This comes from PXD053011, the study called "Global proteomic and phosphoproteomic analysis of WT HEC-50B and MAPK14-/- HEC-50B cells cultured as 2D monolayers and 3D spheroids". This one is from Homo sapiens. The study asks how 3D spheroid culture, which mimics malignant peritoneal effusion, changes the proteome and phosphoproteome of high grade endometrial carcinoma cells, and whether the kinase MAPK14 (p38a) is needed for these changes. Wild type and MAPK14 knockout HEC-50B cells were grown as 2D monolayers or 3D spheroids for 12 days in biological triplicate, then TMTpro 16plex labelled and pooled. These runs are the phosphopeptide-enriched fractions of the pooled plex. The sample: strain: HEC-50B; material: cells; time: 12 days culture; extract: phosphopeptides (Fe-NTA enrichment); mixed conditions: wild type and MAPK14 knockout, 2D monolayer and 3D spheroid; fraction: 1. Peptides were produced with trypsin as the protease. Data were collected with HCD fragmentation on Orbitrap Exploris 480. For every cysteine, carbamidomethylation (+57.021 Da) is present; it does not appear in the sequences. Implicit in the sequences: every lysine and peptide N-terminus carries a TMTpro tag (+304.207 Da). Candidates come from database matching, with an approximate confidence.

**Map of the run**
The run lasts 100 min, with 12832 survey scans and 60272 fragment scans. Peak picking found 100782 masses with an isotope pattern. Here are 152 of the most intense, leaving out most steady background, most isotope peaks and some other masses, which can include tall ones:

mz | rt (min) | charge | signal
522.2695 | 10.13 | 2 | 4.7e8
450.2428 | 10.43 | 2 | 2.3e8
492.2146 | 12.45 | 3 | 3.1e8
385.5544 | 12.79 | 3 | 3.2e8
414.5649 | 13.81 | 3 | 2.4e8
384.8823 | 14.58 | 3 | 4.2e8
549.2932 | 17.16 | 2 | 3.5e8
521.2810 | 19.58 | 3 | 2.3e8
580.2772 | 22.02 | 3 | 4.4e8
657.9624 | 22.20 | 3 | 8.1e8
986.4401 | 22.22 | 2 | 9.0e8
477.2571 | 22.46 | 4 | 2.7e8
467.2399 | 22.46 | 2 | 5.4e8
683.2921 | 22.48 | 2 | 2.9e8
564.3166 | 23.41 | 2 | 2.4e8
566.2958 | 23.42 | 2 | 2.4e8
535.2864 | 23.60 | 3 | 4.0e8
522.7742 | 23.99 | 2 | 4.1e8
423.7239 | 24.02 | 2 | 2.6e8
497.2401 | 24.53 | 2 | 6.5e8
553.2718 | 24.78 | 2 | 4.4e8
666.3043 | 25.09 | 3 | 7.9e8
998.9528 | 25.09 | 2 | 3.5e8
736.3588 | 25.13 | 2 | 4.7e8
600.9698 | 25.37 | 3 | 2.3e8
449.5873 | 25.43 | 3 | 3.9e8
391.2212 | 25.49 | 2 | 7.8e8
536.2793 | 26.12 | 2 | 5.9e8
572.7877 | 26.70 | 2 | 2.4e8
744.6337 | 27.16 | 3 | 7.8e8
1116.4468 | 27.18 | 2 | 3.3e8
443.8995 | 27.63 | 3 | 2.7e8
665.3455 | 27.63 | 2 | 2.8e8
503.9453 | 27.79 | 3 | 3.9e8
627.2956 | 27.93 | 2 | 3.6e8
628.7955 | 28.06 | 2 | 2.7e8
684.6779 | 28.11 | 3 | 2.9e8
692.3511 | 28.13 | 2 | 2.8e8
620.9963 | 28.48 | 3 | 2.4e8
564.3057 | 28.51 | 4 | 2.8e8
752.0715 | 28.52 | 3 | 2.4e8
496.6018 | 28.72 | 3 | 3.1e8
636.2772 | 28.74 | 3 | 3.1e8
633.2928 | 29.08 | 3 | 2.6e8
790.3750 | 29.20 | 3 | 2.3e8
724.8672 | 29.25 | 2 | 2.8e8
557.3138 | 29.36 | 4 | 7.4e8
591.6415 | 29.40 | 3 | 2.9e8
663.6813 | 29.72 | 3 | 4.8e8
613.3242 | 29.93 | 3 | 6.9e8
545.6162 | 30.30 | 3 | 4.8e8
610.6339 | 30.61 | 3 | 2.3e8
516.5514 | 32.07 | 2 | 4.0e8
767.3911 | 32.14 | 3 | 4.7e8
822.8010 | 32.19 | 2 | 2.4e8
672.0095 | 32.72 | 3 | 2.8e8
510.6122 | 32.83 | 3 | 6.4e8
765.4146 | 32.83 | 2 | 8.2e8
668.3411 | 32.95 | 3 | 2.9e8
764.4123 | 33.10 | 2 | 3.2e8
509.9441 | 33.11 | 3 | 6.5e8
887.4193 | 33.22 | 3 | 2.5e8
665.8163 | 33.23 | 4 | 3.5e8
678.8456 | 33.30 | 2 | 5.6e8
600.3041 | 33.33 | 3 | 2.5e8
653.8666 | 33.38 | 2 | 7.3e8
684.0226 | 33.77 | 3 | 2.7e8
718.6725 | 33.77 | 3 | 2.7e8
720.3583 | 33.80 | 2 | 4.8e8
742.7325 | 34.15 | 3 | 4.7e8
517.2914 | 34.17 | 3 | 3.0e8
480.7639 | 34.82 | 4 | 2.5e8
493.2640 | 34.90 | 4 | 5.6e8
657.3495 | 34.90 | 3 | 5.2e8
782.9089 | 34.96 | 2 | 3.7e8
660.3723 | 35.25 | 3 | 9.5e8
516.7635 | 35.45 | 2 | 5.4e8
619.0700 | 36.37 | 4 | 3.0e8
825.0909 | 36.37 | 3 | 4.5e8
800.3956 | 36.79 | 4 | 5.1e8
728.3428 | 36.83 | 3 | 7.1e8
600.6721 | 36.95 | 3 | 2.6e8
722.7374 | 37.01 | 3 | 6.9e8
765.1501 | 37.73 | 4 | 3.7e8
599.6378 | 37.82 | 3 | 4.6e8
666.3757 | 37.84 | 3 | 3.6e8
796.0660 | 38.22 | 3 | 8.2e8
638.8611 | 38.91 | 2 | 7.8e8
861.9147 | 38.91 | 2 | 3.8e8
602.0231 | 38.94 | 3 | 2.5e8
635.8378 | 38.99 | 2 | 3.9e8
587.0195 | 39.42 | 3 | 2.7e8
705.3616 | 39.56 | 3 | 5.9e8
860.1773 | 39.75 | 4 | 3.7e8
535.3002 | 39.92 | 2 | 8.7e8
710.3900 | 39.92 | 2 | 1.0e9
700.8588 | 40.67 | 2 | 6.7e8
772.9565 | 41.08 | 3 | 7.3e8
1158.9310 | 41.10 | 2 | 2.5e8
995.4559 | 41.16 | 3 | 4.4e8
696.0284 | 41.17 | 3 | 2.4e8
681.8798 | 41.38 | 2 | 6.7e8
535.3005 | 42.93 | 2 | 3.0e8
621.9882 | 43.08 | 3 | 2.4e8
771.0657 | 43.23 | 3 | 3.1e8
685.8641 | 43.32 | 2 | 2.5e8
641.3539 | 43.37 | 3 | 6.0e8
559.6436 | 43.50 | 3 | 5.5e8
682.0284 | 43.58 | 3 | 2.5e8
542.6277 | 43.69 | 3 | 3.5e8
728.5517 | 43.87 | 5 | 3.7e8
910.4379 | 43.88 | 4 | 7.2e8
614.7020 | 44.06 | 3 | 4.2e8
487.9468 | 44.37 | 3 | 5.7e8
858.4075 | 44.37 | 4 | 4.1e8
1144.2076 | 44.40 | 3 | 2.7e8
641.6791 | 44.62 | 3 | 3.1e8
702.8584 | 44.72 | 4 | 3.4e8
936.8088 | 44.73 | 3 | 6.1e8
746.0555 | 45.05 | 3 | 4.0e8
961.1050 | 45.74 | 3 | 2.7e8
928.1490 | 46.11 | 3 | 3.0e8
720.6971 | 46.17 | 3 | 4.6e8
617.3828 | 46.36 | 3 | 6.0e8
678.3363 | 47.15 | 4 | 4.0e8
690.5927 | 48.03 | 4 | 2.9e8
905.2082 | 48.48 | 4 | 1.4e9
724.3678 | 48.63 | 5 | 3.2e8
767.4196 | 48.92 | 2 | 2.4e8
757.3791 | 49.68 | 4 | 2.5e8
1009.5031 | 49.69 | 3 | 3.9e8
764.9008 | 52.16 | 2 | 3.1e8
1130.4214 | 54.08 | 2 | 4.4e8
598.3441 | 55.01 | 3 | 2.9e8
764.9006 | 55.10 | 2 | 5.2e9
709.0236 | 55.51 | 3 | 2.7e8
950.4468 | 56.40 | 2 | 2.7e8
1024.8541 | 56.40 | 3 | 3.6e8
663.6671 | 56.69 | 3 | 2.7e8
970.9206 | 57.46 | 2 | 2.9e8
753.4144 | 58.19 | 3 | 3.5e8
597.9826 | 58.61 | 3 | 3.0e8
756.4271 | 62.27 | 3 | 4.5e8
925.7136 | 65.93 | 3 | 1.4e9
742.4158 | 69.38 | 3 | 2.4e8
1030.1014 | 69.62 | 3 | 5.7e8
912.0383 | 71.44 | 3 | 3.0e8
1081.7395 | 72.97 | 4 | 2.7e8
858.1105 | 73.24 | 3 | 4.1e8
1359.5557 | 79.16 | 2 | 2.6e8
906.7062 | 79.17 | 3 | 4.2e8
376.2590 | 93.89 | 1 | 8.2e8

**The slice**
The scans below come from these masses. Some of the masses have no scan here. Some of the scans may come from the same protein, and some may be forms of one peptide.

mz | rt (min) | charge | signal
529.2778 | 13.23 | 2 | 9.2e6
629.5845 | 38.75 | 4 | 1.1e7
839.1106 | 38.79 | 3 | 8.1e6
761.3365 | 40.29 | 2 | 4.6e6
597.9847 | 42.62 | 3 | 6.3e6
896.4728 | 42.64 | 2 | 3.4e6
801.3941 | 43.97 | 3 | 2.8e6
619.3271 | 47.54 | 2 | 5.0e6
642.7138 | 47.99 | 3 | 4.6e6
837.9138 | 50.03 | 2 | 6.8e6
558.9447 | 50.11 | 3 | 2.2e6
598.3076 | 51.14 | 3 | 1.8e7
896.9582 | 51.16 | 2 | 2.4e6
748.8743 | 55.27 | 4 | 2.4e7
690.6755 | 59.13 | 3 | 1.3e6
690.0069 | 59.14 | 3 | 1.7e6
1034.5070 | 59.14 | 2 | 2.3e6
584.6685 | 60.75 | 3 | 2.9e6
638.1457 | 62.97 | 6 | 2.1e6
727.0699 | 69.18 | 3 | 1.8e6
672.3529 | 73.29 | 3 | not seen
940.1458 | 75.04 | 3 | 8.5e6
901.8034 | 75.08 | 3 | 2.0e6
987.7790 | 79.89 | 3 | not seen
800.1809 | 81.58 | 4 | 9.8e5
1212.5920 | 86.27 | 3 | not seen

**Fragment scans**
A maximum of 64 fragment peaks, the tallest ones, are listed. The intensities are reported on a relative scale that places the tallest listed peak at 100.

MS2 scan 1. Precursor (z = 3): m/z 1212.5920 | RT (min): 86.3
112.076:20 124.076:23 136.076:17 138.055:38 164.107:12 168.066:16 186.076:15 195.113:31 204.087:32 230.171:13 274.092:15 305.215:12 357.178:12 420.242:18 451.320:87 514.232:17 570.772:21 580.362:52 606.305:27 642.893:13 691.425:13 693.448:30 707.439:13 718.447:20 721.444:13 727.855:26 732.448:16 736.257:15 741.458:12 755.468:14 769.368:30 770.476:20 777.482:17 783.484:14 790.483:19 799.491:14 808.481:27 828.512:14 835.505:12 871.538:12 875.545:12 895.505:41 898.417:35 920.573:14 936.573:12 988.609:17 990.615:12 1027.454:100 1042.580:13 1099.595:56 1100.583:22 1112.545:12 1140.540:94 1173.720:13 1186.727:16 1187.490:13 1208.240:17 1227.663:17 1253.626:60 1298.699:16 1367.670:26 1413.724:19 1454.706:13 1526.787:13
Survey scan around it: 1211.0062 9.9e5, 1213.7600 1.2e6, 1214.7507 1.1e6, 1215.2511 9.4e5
Best match: DGEYEELLNSSS(+79.97)ISSLLDAQGFSDLEK as its M+1 isotope (0.35); DGEYEELLNSSSIS(+79.97)SLLDAQGFSDLEK as its M+1 isotope (0.25); DGEYEELLNSSSISS(+79.97)LLDAQGFSDLEK as its M+1 isotope (0.20); DGEYEELLNSS(+79.97)SISSLLDAQGFSDLEK as its M+1 isotope (0.15)
The doubt is over which residue is modified.
Protein: Liprin-beta-1 (PPFIBP1, Q86W92)
Peak annotations (first sequence): 136.08 -> imm. Y, 305.22 -> whole tag, 420.24 -> b1, 451.32 -> y1, 580.36 -> y2, 606.31 -> b3, 693.45 -> y3, 769.37 -> b4, 808.48 -> y4, 895.51 -> y5, 898.42 -> b5, 1027.45 -> b6, 1042.58 -> y6, 1099.60 -> y7, 1112.55 -> a7, 1140.54 -> b7, 1227.66 -> y8, 1253.63 -> b8, 1298.70 -> y9, 1367.67 -> b9, 1413.72 -> y10, 1454.71 -> b10, 1526.79 -> y11

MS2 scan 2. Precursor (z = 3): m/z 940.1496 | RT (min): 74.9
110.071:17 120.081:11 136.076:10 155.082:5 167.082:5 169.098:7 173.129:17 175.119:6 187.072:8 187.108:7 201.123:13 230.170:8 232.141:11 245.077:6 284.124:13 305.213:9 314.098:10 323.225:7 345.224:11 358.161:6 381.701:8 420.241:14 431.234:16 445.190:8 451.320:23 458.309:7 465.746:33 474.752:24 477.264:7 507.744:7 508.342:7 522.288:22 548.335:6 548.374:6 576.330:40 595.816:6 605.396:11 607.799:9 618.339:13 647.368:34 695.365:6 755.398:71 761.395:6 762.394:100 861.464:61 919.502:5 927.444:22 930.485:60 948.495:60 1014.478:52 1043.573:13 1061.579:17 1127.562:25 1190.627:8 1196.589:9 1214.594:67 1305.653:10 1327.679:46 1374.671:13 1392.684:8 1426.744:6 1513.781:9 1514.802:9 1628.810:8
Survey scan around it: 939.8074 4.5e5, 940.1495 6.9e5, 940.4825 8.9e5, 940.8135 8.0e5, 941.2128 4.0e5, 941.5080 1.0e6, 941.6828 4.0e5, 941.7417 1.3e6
Best match: DGVADVSIEDSVISLSGDHCIIGR (0.99)
Protein: Superoxide dismutase [Cu-Zn] (SOD1, P00441)
Peak annotations: 110.07 -> imm. H, 169.10 -> internal VS-H2O, 173.13 -> internal SI-CO, 175.12 -> y1, 187.07 -> internal AD, 187.11 -> internal VS, 201.12 -> internal SI, 232.14 -> y2, 245.08 -> internal ED, 305.21 -> whole tag, 345.22 -> y3, 358.16 -> internal IED, 420.24 -> b1, 445.19 -> internal SIED, 458.31 -> y4, 477.26 -> b2, 507.74 -> y9++, 548.34 -> a3, 576.33 -> b3, 607.80 -> y11++, 618.34 -> y5, 647.37 -> b4, 755.40 -> y6, 762.39 -> b5, 861.46 -> b6, 927.44 -> y8, 930.49 -> b7-H2O, 948.50 -> b7, 1014.48 -> y9, 1043.57 -> b8-H2O, 1061.58 -> b8, 1127.56 -> y10, 1190.63 -> b9, 1196.59 -> y11-H2O, 1214.59 -> y11, 1305.65 -> b10, 1327.68 -> y12, 1374.67 -> b11-H2O, 1392.68 -> b11, 1426.74 -> y13, 1513.78 -> y14, 1628.81 -> y15

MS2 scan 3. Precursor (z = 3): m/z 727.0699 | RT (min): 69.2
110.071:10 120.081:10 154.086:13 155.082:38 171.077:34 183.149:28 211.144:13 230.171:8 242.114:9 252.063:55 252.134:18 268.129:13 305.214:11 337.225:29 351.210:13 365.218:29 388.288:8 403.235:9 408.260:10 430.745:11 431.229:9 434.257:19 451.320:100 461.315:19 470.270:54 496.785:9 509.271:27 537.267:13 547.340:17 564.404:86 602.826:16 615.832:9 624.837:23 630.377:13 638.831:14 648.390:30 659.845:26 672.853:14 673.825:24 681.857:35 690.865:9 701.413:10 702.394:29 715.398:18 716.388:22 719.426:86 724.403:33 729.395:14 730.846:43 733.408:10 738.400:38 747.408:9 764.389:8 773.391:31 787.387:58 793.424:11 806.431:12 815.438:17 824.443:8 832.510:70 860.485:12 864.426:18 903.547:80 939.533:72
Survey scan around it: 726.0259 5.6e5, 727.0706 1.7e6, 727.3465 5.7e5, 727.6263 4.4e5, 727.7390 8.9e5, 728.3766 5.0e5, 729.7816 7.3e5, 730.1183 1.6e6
Best match: IETALAGSPCLGHNK as its M+3 isotope (0.80); IETALAGSPCLGHN(+0.98)K as its M+2 isotope (0.05)
The 1 Da shift has two readings: isotope or deamidation.
Protein: Unconventional myosin-XIX (MYO19, Q96H55)
Peak annotations (first sequence): 110.07 -> imm. H, 242.11 -> internal GSP, 305.21 -> whole tag, 451.32 -> y1, 547.34 -> b2, 630.38 -> b3-H2O, 648.39 -> b3, 672.85 -> y10++, 701.41 -> b4-H2O, 719.43 -> b4, 729.40 -> y11++, 806.43 -> b13++, 815.44 -> y13++, 832.51 -> b5, 903.55 -> b6

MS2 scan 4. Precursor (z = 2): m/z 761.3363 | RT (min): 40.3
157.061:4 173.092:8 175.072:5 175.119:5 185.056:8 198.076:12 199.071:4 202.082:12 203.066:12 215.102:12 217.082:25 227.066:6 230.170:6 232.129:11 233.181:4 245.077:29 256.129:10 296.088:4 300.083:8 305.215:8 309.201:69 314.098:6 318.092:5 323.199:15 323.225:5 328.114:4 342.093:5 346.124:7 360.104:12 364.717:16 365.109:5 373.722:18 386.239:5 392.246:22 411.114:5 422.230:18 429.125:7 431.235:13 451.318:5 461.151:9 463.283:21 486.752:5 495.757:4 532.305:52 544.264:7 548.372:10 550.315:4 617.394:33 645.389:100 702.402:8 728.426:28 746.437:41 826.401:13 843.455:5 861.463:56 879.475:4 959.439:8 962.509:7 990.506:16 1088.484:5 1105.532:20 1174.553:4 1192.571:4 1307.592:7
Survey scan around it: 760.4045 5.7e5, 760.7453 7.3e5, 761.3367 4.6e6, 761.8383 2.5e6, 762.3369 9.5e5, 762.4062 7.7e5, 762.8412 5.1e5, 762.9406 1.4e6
Best match: SAS(+79.97)ITDEDSNV (0.98)
Protein: Liprin-beta-1 (PPFIBP1, Q86W92)
Peak annotations: 175.07 -> internal DS-CO, 185.06 -> internal DS-H2O, 199.07 -> internal TD-H2O, 202.08 -> internal SN, 203.07 -> internal DS, 215.10 -> y2-NH3, 217.08 -> internal TD, 227.07 -> internal DE-H2O, 232.13 -> y2, 245.08 -> internal DE, 305.22 -> whole tag, 328.11 -> internal TDE-H2O, 342.09 -> internal DED-H2O, 346.12 -> internal TDE, 360.10 -> internal DED, 392.25 -> b1, 461.15 -> internal TDED, 463.28 -> b2, 532.31 -> b3-H3PO4, 645.39 -> b4-H3PO4, 746.44 -> b5-H3PO4, 826.40 -> b5-H2O, 861.46 -> b6-H3PO4, 959.44 -> b6, 990.51 -> b7-H3PO4, 1088.48 -> b7, 1105.53 -> b8-H3PO4, 1192.57 -> b9-H3PO4

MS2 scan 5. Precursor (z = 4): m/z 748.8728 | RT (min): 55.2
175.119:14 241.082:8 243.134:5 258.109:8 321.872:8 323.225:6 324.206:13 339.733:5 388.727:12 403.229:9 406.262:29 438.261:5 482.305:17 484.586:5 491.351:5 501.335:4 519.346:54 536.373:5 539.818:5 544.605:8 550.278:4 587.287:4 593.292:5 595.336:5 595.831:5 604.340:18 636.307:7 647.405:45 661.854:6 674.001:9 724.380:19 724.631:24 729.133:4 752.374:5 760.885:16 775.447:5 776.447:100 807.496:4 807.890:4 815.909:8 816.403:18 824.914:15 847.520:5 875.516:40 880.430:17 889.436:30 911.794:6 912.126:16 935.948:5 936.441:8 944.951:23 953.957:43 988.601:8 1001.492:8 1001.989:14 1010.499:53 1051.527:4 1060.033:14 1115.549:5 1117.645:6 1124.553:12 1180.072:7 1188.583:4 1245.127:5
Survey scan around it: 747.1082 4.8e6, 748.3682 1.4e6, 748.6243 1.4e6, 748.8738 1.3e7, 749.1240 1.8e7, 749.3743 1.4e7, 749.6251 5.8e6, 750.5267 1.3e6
Best match: TIQEVLEEQS(+79.97)EDEDREAKR (0.99)
Protein: DNA ligase 1 (LIG1, P18858)
Peak annotations: 175.12 -> y1, 243.13 -> internal LE, 258.11 -> internal QE, 321.87 -> y5+++, 339.73 -> y3++, 403.23 -> y7+++, 406.26 -> b1, 482.31 -> y5++, 484.59 -> y9+++, 491.35 -> a2, 501.34 -> b2-H2O, 519.35 -> b2, 539.82 -> y6++, 595.34 -> y7-H2O++, 595.83 -> y7-NH3++, 604.34 -> y7++, 647.41 -> b3, 661.85 -> y8++, 724.38 -> precursor-H3PO4++++, 724.63 -> precursor-H3PO4++++ isotope, 760.89 -> y10-H3PO4++, 776.45 -> b4, 807.50 -> y4, 824.91 -> y11-H3PO4++, 847.52 -> a5, 875.52 -> b5, 889.44 -> y12-H3PO4++, 953.96 -> y13-H3PO4++, 988.60 -> b6, 1010.50 -> y14-H3PO4++, 1060.03 -> y15-H3PO4++, 1117.65 -> b7, 1124.55 -> y16-H3PO4++, 1188.58 -> y17-H3PO4++, 1245.13 -> y18-H3PO4++

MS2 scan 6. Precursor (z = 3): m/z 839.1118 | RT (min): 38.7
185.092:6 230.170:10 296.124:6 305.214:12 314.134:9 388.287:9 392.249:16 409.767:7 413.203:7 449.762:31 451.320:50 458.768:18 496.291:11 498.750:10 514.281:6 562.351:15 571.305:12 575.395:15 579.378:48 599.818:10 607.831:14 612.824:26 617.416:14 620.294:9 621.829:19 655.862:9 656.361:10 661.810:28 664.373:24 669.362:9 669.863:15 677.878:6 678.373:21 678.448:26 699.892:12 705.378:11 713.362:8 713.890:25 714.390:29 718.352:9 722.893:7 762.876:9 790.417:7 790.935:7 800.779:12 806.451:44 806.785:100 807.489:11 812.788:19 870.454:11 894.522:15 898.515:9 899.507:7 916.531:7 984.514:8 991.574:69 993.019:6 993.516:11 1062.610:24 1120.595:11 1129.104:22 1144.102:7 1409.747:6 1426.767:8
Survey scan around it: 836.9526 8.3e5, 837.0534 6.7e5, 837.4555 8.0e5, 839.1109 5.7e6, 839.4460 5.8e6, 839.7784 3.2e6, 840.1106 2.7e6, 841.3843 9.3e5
Best match: RRPS(+79.97)DENTIAPSEVQK (0.99)
Protein: Liprin-beta-1 (PPFIBP1, Q86W92)
Peak annotations: 185.09 -> internal PS, 296.12 -> internal PSE-H2O, 305.21 -> whole tag, 314.13 -> internal PSE, 392.25 -> b4-H3PO4++, 413.20 -> internal PSEV, 449.76 -> b5-H3PO4++, 451.32 -> y1, 496.29 -> y6++, 498.75 -> b5++, 514.28 -> b6-H3PO4++, 562.35 -> y2-NH3, 571.31 -> b7-H3PO4++, 579.38 -> y2, 617.42 -> b2, 620.29 -> b7++, 621.83 -> b8-H3PO4++, 661.81 -> b8-H2O++, 678.37 -> b9-H3PO4++, 678.45 -> y3, 713.89 -> b10-H3PO4++, 714.39 -> b10-H3PO4++ isotope, 718.35 -> b9-H2O++, 762.88 -> b10++, 806.45 -> precursor-H3PO4+++, 806.79 -> precursor-H3PO4+++ isotope, 807.49 -> y4, 870.45 -> b13-H3PO4++, 894.52 -> y5, 898.52 -> b5-H3PO4, 991.57 -> y6, 1062.61 -> y7, 1426.77 -> b10-H3PO4

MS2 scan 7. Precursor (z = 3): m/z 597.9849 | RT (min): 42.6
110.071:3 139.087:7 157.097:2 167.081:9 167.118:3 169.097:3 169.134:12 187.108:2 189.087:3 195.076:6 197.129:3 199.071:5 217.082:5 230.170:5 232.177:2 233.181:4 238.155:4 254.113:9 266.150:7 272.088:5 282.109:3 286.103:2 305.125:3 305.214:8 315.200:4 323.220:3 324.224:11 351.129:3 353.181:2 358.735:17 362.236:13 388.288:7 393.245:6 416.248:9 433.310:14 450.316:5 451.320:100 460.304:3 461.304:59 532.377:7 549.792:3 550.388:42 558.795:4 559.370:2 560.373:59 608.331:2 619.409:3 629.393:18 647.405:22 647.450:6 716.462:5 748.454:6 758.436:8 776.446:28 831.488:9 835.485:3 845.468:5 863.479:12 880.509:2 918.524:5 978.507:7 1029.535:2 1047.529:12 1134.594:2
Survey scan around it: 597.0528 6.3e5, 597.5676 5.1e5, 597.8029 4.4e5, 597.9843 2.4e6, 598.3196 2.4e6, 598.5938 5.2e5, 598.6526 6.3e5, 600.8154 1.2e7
Best match: GVVSESDS(+79.97)PVK (0.99)
Protein: DNA ligase 1 (LIG1, P18858)
Peak annotations: 169.10 -> internal VS-H2O, 169.13 -> internal PV-CO, 187.11 -> internal VS, 189.09 -> internal SE-CO, 197.13 -> internal PV, 199.07 -> internal SE-H2O, 217.08 -> internal SE, 305.21 -> whole tag, 324.22 -> y3++, 358.74 -> y4-H3PO4++, 362.24 -> b1, 416.25 -> y5-H3PO4++, 433.31 -> a2, 451.32 -> y1, 461.30 -> b2, 532.38 -> a3, 550.39 -> y2, 560.37 -> b3, 619.41 -> a4, 629.39 -> b4-H2O, 647.41 -> b4, 716.46 -> y4-H3PO4, 748.45 -> a5, 758.44 -> b5-H2O, 776.45 -> b5, 831.49 -> y5-H3PO4, 835.49 -> a6, 845.47 -> b6-H2O, 863.48 -> b6, 918.52 -> y6-H3PO4, 978.51 -> b7, 1047.53 -> b8-H3PO4, 1134.59 -> y8-H3PO4

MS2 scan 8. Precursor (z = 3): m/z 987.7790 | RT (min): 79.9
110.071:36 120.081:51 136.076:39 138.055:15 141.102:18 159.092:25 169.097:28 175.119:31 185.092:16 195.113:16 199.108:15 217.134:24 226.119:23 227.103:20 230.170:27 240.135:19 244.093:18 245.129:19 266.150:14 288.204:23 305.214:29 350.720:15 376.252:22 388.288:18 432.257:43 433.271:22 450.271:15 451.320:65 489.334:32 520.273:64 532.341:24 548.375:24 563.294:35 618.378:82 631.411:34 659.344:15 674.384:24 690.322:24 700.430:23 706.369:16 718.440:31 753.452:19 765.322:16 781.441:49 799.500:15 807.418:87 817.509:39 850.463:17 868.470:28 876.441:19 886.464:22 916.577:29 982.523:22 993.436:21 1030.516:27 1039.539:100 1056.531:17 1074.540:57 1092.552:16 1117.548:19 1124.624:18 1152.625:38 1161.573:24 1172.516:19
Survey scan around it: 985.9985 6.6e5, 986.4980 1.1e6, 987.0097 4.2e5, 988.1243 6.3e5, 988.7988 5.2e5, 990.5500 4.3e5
Best match: ALEYSNGIFDCQSPTS(+79.97)PFMGSLR (0.85)
Protein: Liprin-beta-1 (PPFIBP1, Q86W92)
Peak annotations: 120.08 -> imm. F, 136.08 -> imm. Y, 175.12 -> y1, 185.09 -> internal SP, 199.11 -> internal PT, 217.13 -> internal PF-CO, 245.13 -> internal PF, 288.20 -> y2, 305.21 -> whole tag, 376.25 -> b1, 432.26 -> y4, 489.33 -> b2, 563.29 -> y5, 618.38 -> b3, 753.45 -> a4, 765.32 -> y13-H2O++, 781.44 -> b4, 807.42 -> y7, 850.46 -> b5-H2O, 868.47 -> b5, 876.44 -> y8-H3PO4, 982.52 -> b6, 1039.54 -> b7, 1074.54 -> y10-H3PO4, 1124.62 -> a8, 1152.63 -> b8, 1161.57 -> y11-H3PO4, 1172.52 -> y10

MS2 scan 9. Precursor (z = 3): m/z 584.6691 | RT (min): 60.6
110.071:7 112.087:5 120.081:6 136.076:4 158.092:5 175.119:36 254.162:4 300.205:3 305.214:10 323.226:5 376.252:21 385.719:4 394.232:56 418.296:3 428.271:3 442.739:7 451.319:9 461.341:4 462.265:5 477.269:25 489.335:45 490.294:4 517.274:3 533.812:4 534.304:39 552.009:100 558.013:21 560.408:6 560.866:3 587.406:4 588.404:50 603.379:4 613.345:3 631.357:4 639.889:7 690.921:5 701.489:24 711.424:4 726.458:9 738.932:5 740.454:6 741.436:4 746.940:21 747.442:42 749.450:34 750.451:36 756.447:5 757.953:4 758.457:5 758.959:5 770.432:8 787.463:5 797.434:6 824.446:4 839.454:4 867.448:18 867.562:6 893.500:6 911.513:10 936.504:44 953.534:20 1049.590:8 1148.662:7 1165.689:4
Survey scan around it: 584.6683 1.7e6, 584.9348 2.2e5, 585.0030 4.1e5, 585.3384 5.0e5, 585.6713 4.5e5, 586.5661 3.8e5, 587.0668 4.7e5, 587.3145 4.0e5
Best match: ALVLPS(+79.97)PRPYVR (0.99)
Protein: DNA ligase 1 (LIG1, P18858)
Peak annotations: 112.09 -> imm. R-NH3, 136.08 -> imm. Y, 158.09 -> y1-NH3, 175.12 -> y1, 254.16 -> internal PR, 305.21 -> whole tag, 376.25 -> b1, 385.72 -> y6-NH3++, 394.23 -> y6++, 461.34 -> a2, 477.27 -> y8-H3PO4++, 489.34 -> b2, 517.27 -> y4-NH3, 533.81 -> y9-H3PO4++, 534.30 -> y4, 552.01 -> precursor-H3PO4+++, 560.41 -> a3, 560.87 -> b8-H3PO4++, 588.40 -> b3, 613.35 -> internal PRPYV, 639.89 -> y11-H3PO4++, 690.92 -> b10-H3PO4++, 701.49 -> b4, 740.45 -> b11-H3PO4++, 770.43 -> y6-NH3, 787.46 -> y6, 867.56 -> b6-H3PO4, 953.53 -> y8-H3PO4, 1165.69 -> y10-H3PO4

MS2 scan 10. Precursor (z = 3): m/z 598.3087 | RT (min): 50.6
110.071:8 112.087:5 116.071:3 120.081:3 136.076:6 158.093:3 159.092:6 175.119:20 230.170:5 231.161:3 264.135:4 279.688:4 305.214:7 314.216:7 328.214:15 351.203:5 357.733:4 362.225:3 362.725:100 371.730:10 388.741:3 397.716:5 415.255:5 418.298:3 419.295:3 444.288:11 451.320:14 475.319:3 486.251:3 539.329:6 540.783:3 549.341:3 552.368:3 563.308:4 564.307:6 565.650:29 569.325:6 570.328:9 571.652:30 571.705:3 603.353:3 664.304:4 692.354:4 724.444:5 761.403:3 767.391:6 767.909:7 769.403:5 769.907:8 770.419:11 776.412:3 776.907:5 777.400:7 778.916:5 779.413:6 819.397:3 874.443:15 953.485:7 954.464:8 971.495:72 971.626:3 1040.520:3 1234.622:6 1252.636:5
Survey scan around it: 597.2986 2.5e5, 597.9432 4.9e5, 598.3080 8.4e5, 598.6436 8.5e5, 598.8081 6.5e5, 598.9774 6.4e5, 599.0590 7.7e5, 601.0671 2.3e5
Best match: RPPS(+79.97)PPLSSWER (0.99)
Protein: Kinesin-like protein KIF1C (KIF1C, O43896)
Peak annotations: 112.09 -> imm. R-NH3, 158.09 -> y1-NH3, 159.09 -> imm. W, 175.12 -> y1, 231.16 -> b1++, 279.69 -> b2++, 305.21 -> whole tag, 328.21 -> b3++, 362.73 -> b4-H3PO4++, 486.25 -> y8++, 565.65 -> precursor-H3PO4+++, 603.35 -> b9-H3PO4++, 664.30 -> y5, 724.44 -> b4-H3PO4, 874.44 -> y7, 953.49 -> y8-H2O, 954.46 -> y8-NH3, 971.50 -> y8, 1040.52 -> y9-H3PO4, 1234.62 -> y11-H3PO4

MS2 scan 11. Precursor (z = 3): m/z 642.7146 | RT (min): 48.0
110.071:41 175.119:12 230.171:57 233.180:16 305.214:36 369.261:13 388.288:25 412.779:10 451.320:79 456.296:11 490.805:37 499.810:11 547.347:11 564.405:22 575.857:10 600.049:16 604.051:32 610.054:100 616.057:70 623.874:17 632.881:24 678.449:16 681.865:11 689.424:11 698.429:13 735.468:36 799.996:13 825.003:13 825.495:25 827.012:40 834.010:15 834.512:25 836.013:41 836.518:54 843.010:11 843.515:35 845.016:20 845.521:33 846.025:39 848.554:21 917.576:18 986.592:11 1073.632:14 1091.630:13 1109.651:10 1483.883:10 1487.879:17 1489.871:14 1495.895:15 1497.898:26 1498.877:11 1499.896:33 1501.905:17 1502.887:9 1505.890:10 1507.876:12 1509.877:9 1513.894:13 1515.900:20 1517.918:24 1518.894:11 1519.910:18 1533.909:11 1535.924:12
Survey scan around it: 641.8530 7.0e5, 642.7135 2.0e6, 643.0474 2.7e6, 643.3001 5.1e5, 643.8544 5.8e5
Best match: KSSS(+79.97)LGNLK (0.98)
Protein: Liprin-beta-1 (PPFIBP1, Q86W92)
Peak annotations: 305.21 -> whole tag, 369.26 -> b1++, 412.78 -> b2++, 451.32 -> y1, 456.30 -> b3++, 490.81 -> b4-H3PO4++, 547.35 -> b5-H3PO4++, 564.41 -> y2, 575.86 -> b6-H3PO4++, 610.05 -> precursor-H3PO4+++, 632.88 -> b7-H3PO4++, 678.45 -> y3, 681.87 -> b7++, 689.42 -> b8-H3PO4++, 735.47 -> y4, 848.55 -> y5, 917.58 -> y6-H3PO4, 1091.63 -> y8-H3PO4

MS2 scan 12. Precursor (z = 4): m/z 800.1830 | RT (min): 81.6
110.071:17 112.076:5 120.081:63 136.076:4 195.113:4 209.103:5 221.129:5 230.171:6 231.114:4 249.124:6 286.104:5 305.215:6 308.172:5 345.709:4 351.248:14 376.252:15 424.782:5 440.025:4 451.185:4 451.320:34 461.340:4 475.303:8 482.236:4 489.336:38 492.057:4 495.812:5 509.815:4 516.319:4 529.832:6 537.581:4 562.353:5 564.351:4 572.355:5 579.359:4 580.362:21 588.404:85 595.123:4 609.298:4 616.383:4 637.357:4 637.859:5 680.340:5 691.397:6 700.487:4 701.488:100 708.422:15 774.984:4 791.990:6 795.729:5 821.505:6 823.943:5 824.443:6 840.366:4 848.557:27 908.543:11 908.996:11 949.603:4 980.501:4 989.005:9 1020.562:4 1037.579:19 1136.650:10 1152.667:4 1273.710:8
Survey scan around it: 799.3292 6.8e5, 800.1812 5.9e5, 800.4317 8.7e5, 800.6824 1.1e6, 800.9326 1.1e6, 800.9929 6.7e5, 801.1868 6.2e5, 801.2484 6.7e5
Best match: AIVLFTSDACGLSDVAHVESLQEK (0.99)
Protein: COUP transcription factor 2 (NR2F2, P24468)
Peak annotations: 110.07 -> imm. H, 120.08 -> imm. F, 209.10 -> internal AH, 221.13 -> internal FT-CO, 231.11 -> internal FT-H2O, 249.12 -> internal FT, 305.22 -> whole tag, 308.17 -> internal VAH, 345.71 -> y3-H2O++, 376.25 -> b1, 451.19 -> internal FTSD, 451.32 -> y1, 461.34 -> a2, 489.34 -> b2, 562.35 -> y2-H2O, 580.36 -> y2, 588.40 -> b3, 637.36 -> y8++, 637.86 -> y8++ isotope, 691.40 -> y3-NH3, 701.49 -> b4, 708.42 -> y3, 821.51 -> y4, 848.56 -> b5, 908.54 -> y5, 949.60 -> b6, 1020.56 -> y6-NH3, 1037.58 -> y6, 1136.65 -> y7, 1273.71 -> y8

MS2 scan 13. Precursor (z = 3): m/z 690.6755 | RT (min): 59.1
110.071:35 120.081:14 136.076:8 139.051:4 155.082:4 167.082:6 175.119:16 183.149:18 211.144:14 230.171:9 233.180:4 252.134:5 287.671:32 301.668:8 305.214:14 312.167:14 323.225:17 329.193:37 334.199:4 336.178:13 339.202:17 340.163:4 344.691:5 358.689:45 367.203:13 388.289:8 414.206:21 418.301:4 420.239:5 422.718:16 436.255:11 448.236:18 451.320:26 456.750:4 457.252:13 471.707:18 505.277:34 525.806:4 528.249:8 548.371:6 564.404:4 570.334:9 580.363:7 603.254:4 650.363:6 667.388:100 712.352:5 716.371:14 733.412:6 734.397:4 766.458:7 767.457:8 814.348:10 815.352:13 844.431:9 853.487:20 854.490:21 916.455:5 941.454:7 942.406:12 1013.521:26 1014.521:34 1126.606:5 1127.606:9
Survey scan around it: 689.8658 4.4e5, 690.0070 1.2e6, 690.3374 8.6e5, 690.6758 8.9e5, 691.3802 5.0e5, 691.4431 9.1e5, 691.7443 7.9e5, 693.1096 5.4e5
Best match: MS(+79.97)PNQLCSVPLQPGR as its M+2 isotope (0.99)
Protein: Isoform 4 of Protein PAT1 homolog 1 (PATL1, Q86TB9-4)
Peak annotations: 175.12 -> y1, 305.21 -> whole tag, 312.17 -> y3-NH3, 329.19 -> y3, 334.20 -> y6++, 339.20 -> internal PLQ, 340.16 -> internal PNQ, 436.26 -> b1, 457.25 -> y4, 505.28 -> b2-H3PO4, 570.33 -> y5, 603.25 -> b2, 650.36 -> y6-NH3, 667.39 -> y6, 716.37 -> b4-H3PO4, 766.46 -> y7, 767.46 -> y7 isotope, 814.35 -> b4, 815.35 -> b4 isotope, 844.43 -> b5-H3PO4, 853.49 -> y8, 854.49 -> y8 isotope, 942.41 -> b5, 1013.52 -> y9, 1014.52 -> y9 isotope, 1126.61 -> y10, 1127.61 -> y10 isotope

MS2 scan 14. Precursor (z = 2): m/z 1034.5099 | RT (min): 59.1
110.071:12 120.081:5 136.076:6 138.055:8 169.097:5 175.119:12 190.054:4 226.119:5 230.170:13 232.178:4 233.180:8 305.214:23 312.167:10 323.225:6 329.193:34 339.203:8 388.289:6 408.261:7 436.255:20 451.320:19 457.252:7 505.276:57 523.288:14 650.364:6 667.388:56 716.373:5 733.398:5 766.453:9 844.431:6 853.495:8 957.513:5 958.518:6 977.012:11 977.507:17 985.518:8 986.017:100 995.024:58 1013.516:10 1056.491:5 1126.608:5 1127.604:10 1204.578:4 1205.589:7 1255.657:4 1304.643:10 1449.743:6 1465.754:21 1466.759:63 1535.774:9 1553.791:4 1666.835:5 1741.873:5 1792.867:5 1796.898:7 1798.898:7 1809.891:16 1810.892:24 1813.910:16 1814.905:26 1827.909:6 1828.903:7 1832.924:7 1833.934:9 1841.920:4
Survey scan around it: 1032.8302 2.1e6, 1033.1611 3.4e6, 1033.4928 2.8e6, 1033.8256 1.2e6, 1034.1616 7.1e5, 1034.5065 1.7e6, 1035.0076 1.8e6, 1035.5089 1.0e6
Best match: MS(+79.97)PNQLCSVPLQPGR (0.99)
Protein: Isoform 4 of Protein PAT1 homolog 1 (PATL1, Q86TB9-4)
Peak annotations: 175.12 -> y1, 305.21 -> whole tag, 312.17 -> y3-NH3, 329.19 -> y3, 339.20 -> internal PLQ, 408.26 -> a1, 436.26 -> b1, 457.25 -> y4, 505.28 -> b2-H3PO4, 650.36 -> y6-NH3, 667.39 -> y6, 716.37 -> b4-H3PO4, 766.45 -> y7, 844.43 -> b5-H3PO4, 853.50 -> y8, 957.51 -> b6-H3PO4, 958.52 -> b6-H3PO4 isotope, 985.52 -> precursor-H3PO4++, 1013.52 -> y9, 1126.61 -> y10, 1204.58 -> b8-H3PO4, 1465.75 -> y13

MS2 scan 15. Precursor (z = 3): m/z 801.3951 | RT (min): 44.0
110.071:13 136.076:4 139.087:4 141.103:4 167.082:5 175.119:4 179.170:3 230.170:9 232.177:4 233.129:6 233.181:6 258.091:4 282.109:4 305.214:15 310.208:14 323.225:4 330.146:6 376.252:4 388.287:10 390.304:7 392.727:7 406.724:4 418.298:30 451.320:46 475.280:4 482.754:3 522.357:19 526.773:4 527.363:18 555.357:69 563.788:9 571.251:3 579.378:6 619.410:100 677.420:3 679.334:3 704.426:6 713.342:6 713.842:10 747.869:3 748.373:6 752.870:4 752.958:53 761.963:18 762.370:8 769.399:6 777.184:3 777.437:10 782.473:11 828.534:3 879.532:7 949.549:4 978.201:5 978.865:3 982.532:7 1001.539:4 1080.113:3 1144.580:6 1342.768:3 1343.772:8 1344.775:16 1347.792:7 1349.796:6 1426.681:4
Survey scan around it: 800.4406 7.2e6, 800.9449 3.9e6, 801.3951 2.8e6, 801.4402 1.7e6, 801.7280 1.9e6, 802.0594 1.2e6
Best match: LHPCTSSGPDS(+79.97)PYPAK (0.65); LHPCTSS(+79.97)GPDSPYPAK (0.15); LHPCTS(+79.97)SGPDSPYPAK (0.15); LHPCT(+79.97)SSGPDSPYPAK (0.05)
The doubt is over which residue is modified.
Protein: Unconventional myosin-XIX (MYO19, Q96H55)
Peak annotations (first sequence): 110.07 -> imm. H, 136.08 -> imm. Y, 258.09 -> internal PC, 305.21 -> whole tag, 310.21 -> y3++, 390.30 -> a1, 406.72 -> b4++, 418.30 -> b1, 451.32 -> y1, 522.36 -> y2, 527.36 -> a2, 555.36 -> b2, 563.79 -> b8-H2O++, 619.41 -> y3, 713.34 -> b11-H3PO4++, 713.84 -> b11-H3PO4++ isotope, 782.47 -> y4, 879.53 -> y5, 1144.58 -> b8

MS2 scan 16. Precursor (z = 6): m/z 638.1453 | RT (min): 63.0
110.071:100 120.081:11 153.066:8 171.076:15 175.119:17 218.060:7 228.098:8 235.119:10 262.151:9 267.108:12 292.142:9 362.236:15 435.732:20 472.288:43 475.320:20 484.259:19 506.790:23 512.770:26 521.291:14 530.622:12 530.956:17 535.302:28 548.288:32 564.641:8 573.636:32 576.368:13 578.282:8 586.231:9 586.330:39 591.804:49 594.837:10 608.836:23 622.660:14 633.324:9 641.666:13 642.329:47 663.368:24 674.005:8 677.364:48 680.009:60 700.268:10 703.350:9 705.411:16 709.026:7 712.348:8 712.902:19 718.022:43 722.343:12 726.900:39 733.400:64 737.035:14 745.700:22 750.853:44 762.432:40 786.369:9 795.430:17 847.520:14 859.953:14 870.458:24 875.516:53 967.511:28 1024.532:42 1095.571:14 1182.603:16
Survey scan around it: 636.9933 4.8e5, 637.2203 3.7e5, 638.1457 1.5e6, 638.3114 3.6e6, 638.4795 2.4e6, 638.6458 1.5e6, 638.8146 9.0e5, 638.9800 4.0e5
Best match: GLTEGLHGFHVHEFGDNTAGCTSAGPHFNPLSR (0.99)
Protein: Superoxide dismutase [Cu-Zn] (SOD1, P00441)
Peak annotations: 110.07 -> imm. H, 120.08 -> imm. F, 175.12 -> y1, 218.06 -> internal GC, 235.12 -> internal PH, 262.15 -> y2, 267.11 -> internal HE, 292.14 -> internal GPH, 362.24 -> b1, 435.73 -> y7++, 472.29 -> y4, 475.32 -> b2, 484.26 -> y8++, 506.79 -> b7++, 512.77 -> y9++, 530.62 -> b12+++, 530.96 -> b12+++ isotope, 535.30 -> b8++, 548.29 -> y10++, 573.64 -> b13+++, 576.37 -> b3, 586.33 -> y5, 591.80 -> y11++, 608.84 -> b9++, 622.66 -> b14+++, 633.32 -> y12-H2O++, 641.67 -> b15+++, 642.33 -> y12++, 677.36 -> b10++, 680.01 -> b16+++, 705.41 -> b4, 718.02 -> b17+++, 722.34 -> y13++, 726.90 -> b11++, 733.40 -> y6, 750.85 -> y14++, 762.43 -> b5, 786.37 -> y15++, 795.43 -> b12++, 847.52 -> a6, 859.95 -> b13++, 870.46 -> y7, 875.52 -> b6, 967.51 -> y8, 1024.53 -> y9, 1095.57 -> y10, 1182.60 -> y11

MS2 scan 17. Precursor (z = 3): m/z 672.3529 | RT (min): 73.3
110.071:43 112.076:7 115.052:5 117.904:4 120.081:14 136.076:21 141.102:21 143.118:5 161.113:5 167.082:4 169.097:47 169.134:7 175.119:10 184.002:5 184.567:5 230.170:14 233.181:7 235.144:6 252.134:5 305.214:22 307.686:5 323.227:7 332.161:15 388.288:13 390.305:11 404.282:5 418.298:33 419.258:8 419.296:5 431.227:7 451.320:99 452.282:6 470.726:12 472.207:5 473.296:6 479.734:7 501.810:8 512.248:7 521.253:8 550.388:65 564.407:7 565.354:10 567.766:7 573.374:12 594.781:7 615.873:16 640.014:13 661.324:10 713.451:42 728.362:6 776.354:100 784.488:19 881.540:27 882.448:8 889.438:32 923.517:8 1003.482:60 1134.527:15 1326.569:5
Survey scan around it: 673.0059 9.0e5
Best match: LY(+79.97)DLNMPAYVK (0.90)
Protein: SH2/SH3 adapter protein NCK1 (NCK1, P16333)
Peak annotations: 136.08 -> imm. Y, 141.10 -> internal PA-CO, 169.10 -> internal PA, 305.21 -> whole tag, 332.16 -> internal PAY, 390.31 -> a1, 418.30 -> b1, 431.23 -> internal PAYV, 451.32 -> y1, 550.39 -> y2, 661.32 -> b2, 713.45 -> y3, 776.35 -> b3, 784.49 -> y4, 881.54 -> y5, 889.44 -> b4, 1003.48 -> b5, 1134.53 -> b6

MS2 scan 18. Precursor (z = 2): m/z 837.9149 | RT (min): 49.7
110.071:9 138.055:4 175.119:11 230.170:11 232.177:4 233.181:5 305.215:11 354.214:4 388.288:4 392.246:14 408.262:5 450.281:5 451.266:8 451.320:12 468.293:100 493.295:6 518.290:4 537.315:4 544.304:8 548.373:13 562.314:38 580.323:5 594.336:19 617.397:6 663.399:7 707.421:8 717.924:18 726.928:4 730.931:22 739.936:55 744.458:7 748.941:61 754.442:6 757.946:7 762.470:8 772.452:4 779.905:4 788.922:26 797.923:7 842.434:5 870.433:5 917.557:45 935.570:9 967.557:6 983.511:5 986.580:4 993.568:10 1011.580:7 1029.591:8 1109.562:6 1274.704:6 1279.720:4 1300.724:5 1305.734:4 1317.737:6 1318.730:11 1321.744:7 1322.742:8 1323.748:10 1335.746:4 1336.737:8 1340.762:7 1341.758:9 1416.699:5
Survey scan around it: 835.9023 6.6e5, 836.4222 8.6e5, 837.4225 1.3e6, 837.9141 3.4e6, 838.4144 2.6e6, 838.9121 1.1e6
Best match: STS(+79.97)PIIGS(+79.97)PPVR (0.99)
Protein: Isoform 4 of Protein PAT1 homolog 1 (PATL1, Q86TB9-4) (or a close relative)
Peak annotations: 175.12 -> y1, 305.22 -> whole tag, 354.21 -> y3-NH3, 392.25 -> b1, 450.28 -> y4-H2O, 451.27 -> y4-NH3, 468.29 -> y4, 493.30 -> b2, 537.32 -> y5-H3PO4, 562.31 -> b3-H3PO4, 594.34 -> y6-H3PO4, 707.42 -> y7-H3PO4, 772.45 -> b5-H3PO4, 788.92 -> precursor-H3PO4++, 842.43 -> a5, 870.43 -> b5, 917.56 -> y9-H3PO4, 983.51 -> b6, 1109.56 -> b8-H3PO4

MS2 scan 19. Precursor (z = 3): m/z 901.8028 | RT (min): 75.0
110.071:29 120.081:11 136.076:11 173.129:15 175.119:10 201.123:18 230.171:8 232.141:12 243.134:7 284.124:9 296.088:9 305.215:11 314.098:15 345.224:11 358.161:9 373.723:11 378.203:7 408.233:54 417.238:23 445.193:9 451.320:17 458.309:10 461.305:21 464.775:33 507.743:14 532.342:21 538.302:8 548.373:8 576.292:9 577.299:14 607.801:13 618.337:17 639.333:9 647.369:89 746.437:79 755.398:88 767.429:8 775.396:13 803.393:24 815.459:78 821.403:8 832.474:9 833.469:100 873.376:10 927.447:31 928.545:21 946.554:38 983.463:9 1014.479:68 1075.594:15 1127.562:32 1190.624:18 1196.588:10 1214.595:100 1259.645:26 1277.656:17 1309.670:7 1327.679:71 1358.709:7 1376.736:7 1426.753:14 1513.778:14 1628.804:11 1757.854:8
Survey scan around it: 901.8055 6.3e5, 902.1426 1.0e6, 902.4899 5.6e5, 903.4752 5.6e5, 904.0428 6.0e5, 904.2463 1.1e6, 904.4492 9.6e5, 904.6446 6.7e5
Compared with scan 2, the neutral mass is about 115.04 Da lighter. Shared peaks include scan 2's y9++, y10, y11, y11++, y12, y13, y14 and y15. Shifted by that mass: that scan's b5 to 647.37 (b4 here), b6 to 746.44 (b5 here), b7 to 833.47 (b6 here), b8 to 946.55 (b7 here), b9 to 1075.59 (b8 here).
Best match: GVADVSIEDSVISLSGDHCIIGR (0.99)
Protein: Superoxide dismutase [Cu-Zn] (SOD1, P00441)
Peak annotations: 110.07 -> imm. H, 173.13 -> internal SI-CO, 175.12 -> y1, 201.12 -> internal SI, 232.14 -> y2, 243.13 -> internal IE, 305.22 -> whole tag, 345.22 -> y3, 358.16 -> internal IED, 378.20 -> y6++, 445.19 -> internal SIED, 458.31 -> y4, 461.31 -> b2, 507.74 -> y9++, 532.34 -> b3, 607.80 -> y11++, 618.34 -> y5, 647.37 -> b4, 746.44 -> b5, 755.40 -> y6, 815.46 -> b6-H2O, 833.47 -> b6, 927.45 -> y8, 928.55 -> b7-H2O, 946.55 -> b7, 1014.48 -> y9, 1075.59 -> b8, 1127.56 -> y10, 1190.62 -> b9, 1196.59 -> y11-H2O, 1214.60 -> y11, 1259.65 -> b10-H2O, 1277.66 -> b10, 1309.67 -> y12-H2O, 1327.68 -> y12, 1358.71 -> b11-H2O, 1426.75 -> y13, 1513.78 -> y14, 1628.80 -> y15, 1757.85 -> y16

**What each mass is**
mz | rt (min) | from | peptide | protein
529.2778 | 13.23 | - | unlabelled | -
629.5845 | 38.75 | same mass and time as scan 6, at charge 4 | RRPS(+79.97)DENTIAPSEVQK | PPFIBP1
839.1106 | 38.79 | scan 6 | RRPS(+79.97)DENTIAPSEVQK | PPFIBP1
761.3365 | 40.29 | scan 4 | SAS(+79.97)ITDEDSNV | PPFIBP1
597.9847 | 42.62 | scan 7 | GVVSESDS(+79.97)PVK | LIG1
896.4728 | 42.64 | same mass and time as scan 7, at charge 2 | GVVSESDS(+79.97)PVK | LIG1
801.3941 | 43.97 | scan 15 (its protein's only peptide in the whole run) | LHPCTSSGPDS(+79.97)PYPAK (site uncertain) | MYO19 (rests on one peptide)
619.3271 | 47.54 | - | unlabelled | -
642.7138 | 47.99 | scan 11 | KSSS(+79.97)LGNLK | PPFIBP1
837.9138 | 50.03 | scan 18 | STS(+79.97)PIIGS(+79.97)PPVR | PATL1 (or a close relative)
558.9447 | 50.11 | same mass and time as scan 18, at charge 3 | STS(+79.97)PIIGS(+79.97)PPVR | PATL1 (or a close relative)
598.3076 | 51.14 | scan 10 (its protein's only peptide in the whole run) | RPPS(+79.97)PPLSSWER | KIF1C (rests on one peptide)
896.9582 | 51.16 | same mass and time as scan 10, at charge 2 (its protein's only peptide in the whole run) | RPPS(+79.97)PPLSSWER | KIF1C (rests on one peptide)
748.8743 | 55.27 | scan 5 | TIQEVLEEQS(+79.97)EDEDREAKR | LIG1
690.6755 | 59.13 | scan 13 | MS(+79.97)PNQLCSVPLQPGR as its M+2 isotope | PATL1
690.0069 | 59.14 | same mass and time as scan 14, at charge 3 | MS(+79.97)PNQLCSVPLQPGR | PATL1
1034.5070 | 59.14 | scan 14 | MS(+79.97)PNQLCSVPLQPGR | PATL1
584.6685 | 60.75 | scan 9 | ALVLPS(+79.97)PRPYVR | LIG1
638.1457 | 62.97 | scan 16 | GLTEGLHGFHVHEFGDNTAGCTSAGPHFNPLSR | SOD1
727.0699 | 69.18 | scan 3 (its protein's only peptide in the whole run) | IETALAGSPCLGHNK as its M+3 isotope (uncertain) | MYO19 (rests on one peptide)
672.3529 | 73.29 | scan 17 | LY(+79.97)DLNMPAYVK | NCK1
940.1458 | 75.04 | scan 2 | DGVADVSIEDSVISLSGDHCIIGR | SOD1
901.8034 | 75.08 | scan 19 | GVADVSIEDSVISLSGDHCIIGR | SOD1
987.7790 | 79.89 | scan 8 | ALEYSNGIFDCQSPTS(+79.97)PFMGSLR | PPFIBP1
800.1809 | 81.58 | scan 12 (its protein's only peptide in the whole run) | AIVLFTSDACGLSDVAHVESLQEK | NR2F2 (rests on one peptide)
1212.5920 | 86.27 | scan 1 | DGEYEELLNSSS(+79.97)ISSLLDAQGFSDLEK as its M+1 isotope (site uncertain) | PPFIBP1

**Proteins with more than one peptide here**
- Scans 1, 4, 6, 8 and 11: 5 peptides of Liprin-beta-1 (PPFIBP1, Q86W92). These scans cover residues 25-47, 350-376, 463-471, 791-806 and 1001-1011 of its 1011 residues.
- Scans 2, 16 and 19: 3 peptides of Superoxide dismutase [Cu-Zn] (SOD1, P00441). These scans cover residues 38-70 and 93-116 of its 154 residues.
- Scans 3 and 15: 2 peptides of Unconventional myosin-XIX (MYO19, Q96H55). These scans cover residues 506-520 and 675-690 of its 970 residues.
- Scans 5, 7 and 9: 3 peptides of DNA ligase 1 (LIG1, P18858). These scans cover residues 44-54, 132-150 and 814-825 of its 919 residues.
- Scans 13, 14 and 18: 2 peptides of Isoform 4 of Protein PAT1 homolog 1 (PATL1, Q86TB9-4). These scans cover residues 177-188 and 232-246 of its 703 residues. 1 of the peptides could also come from a close relative.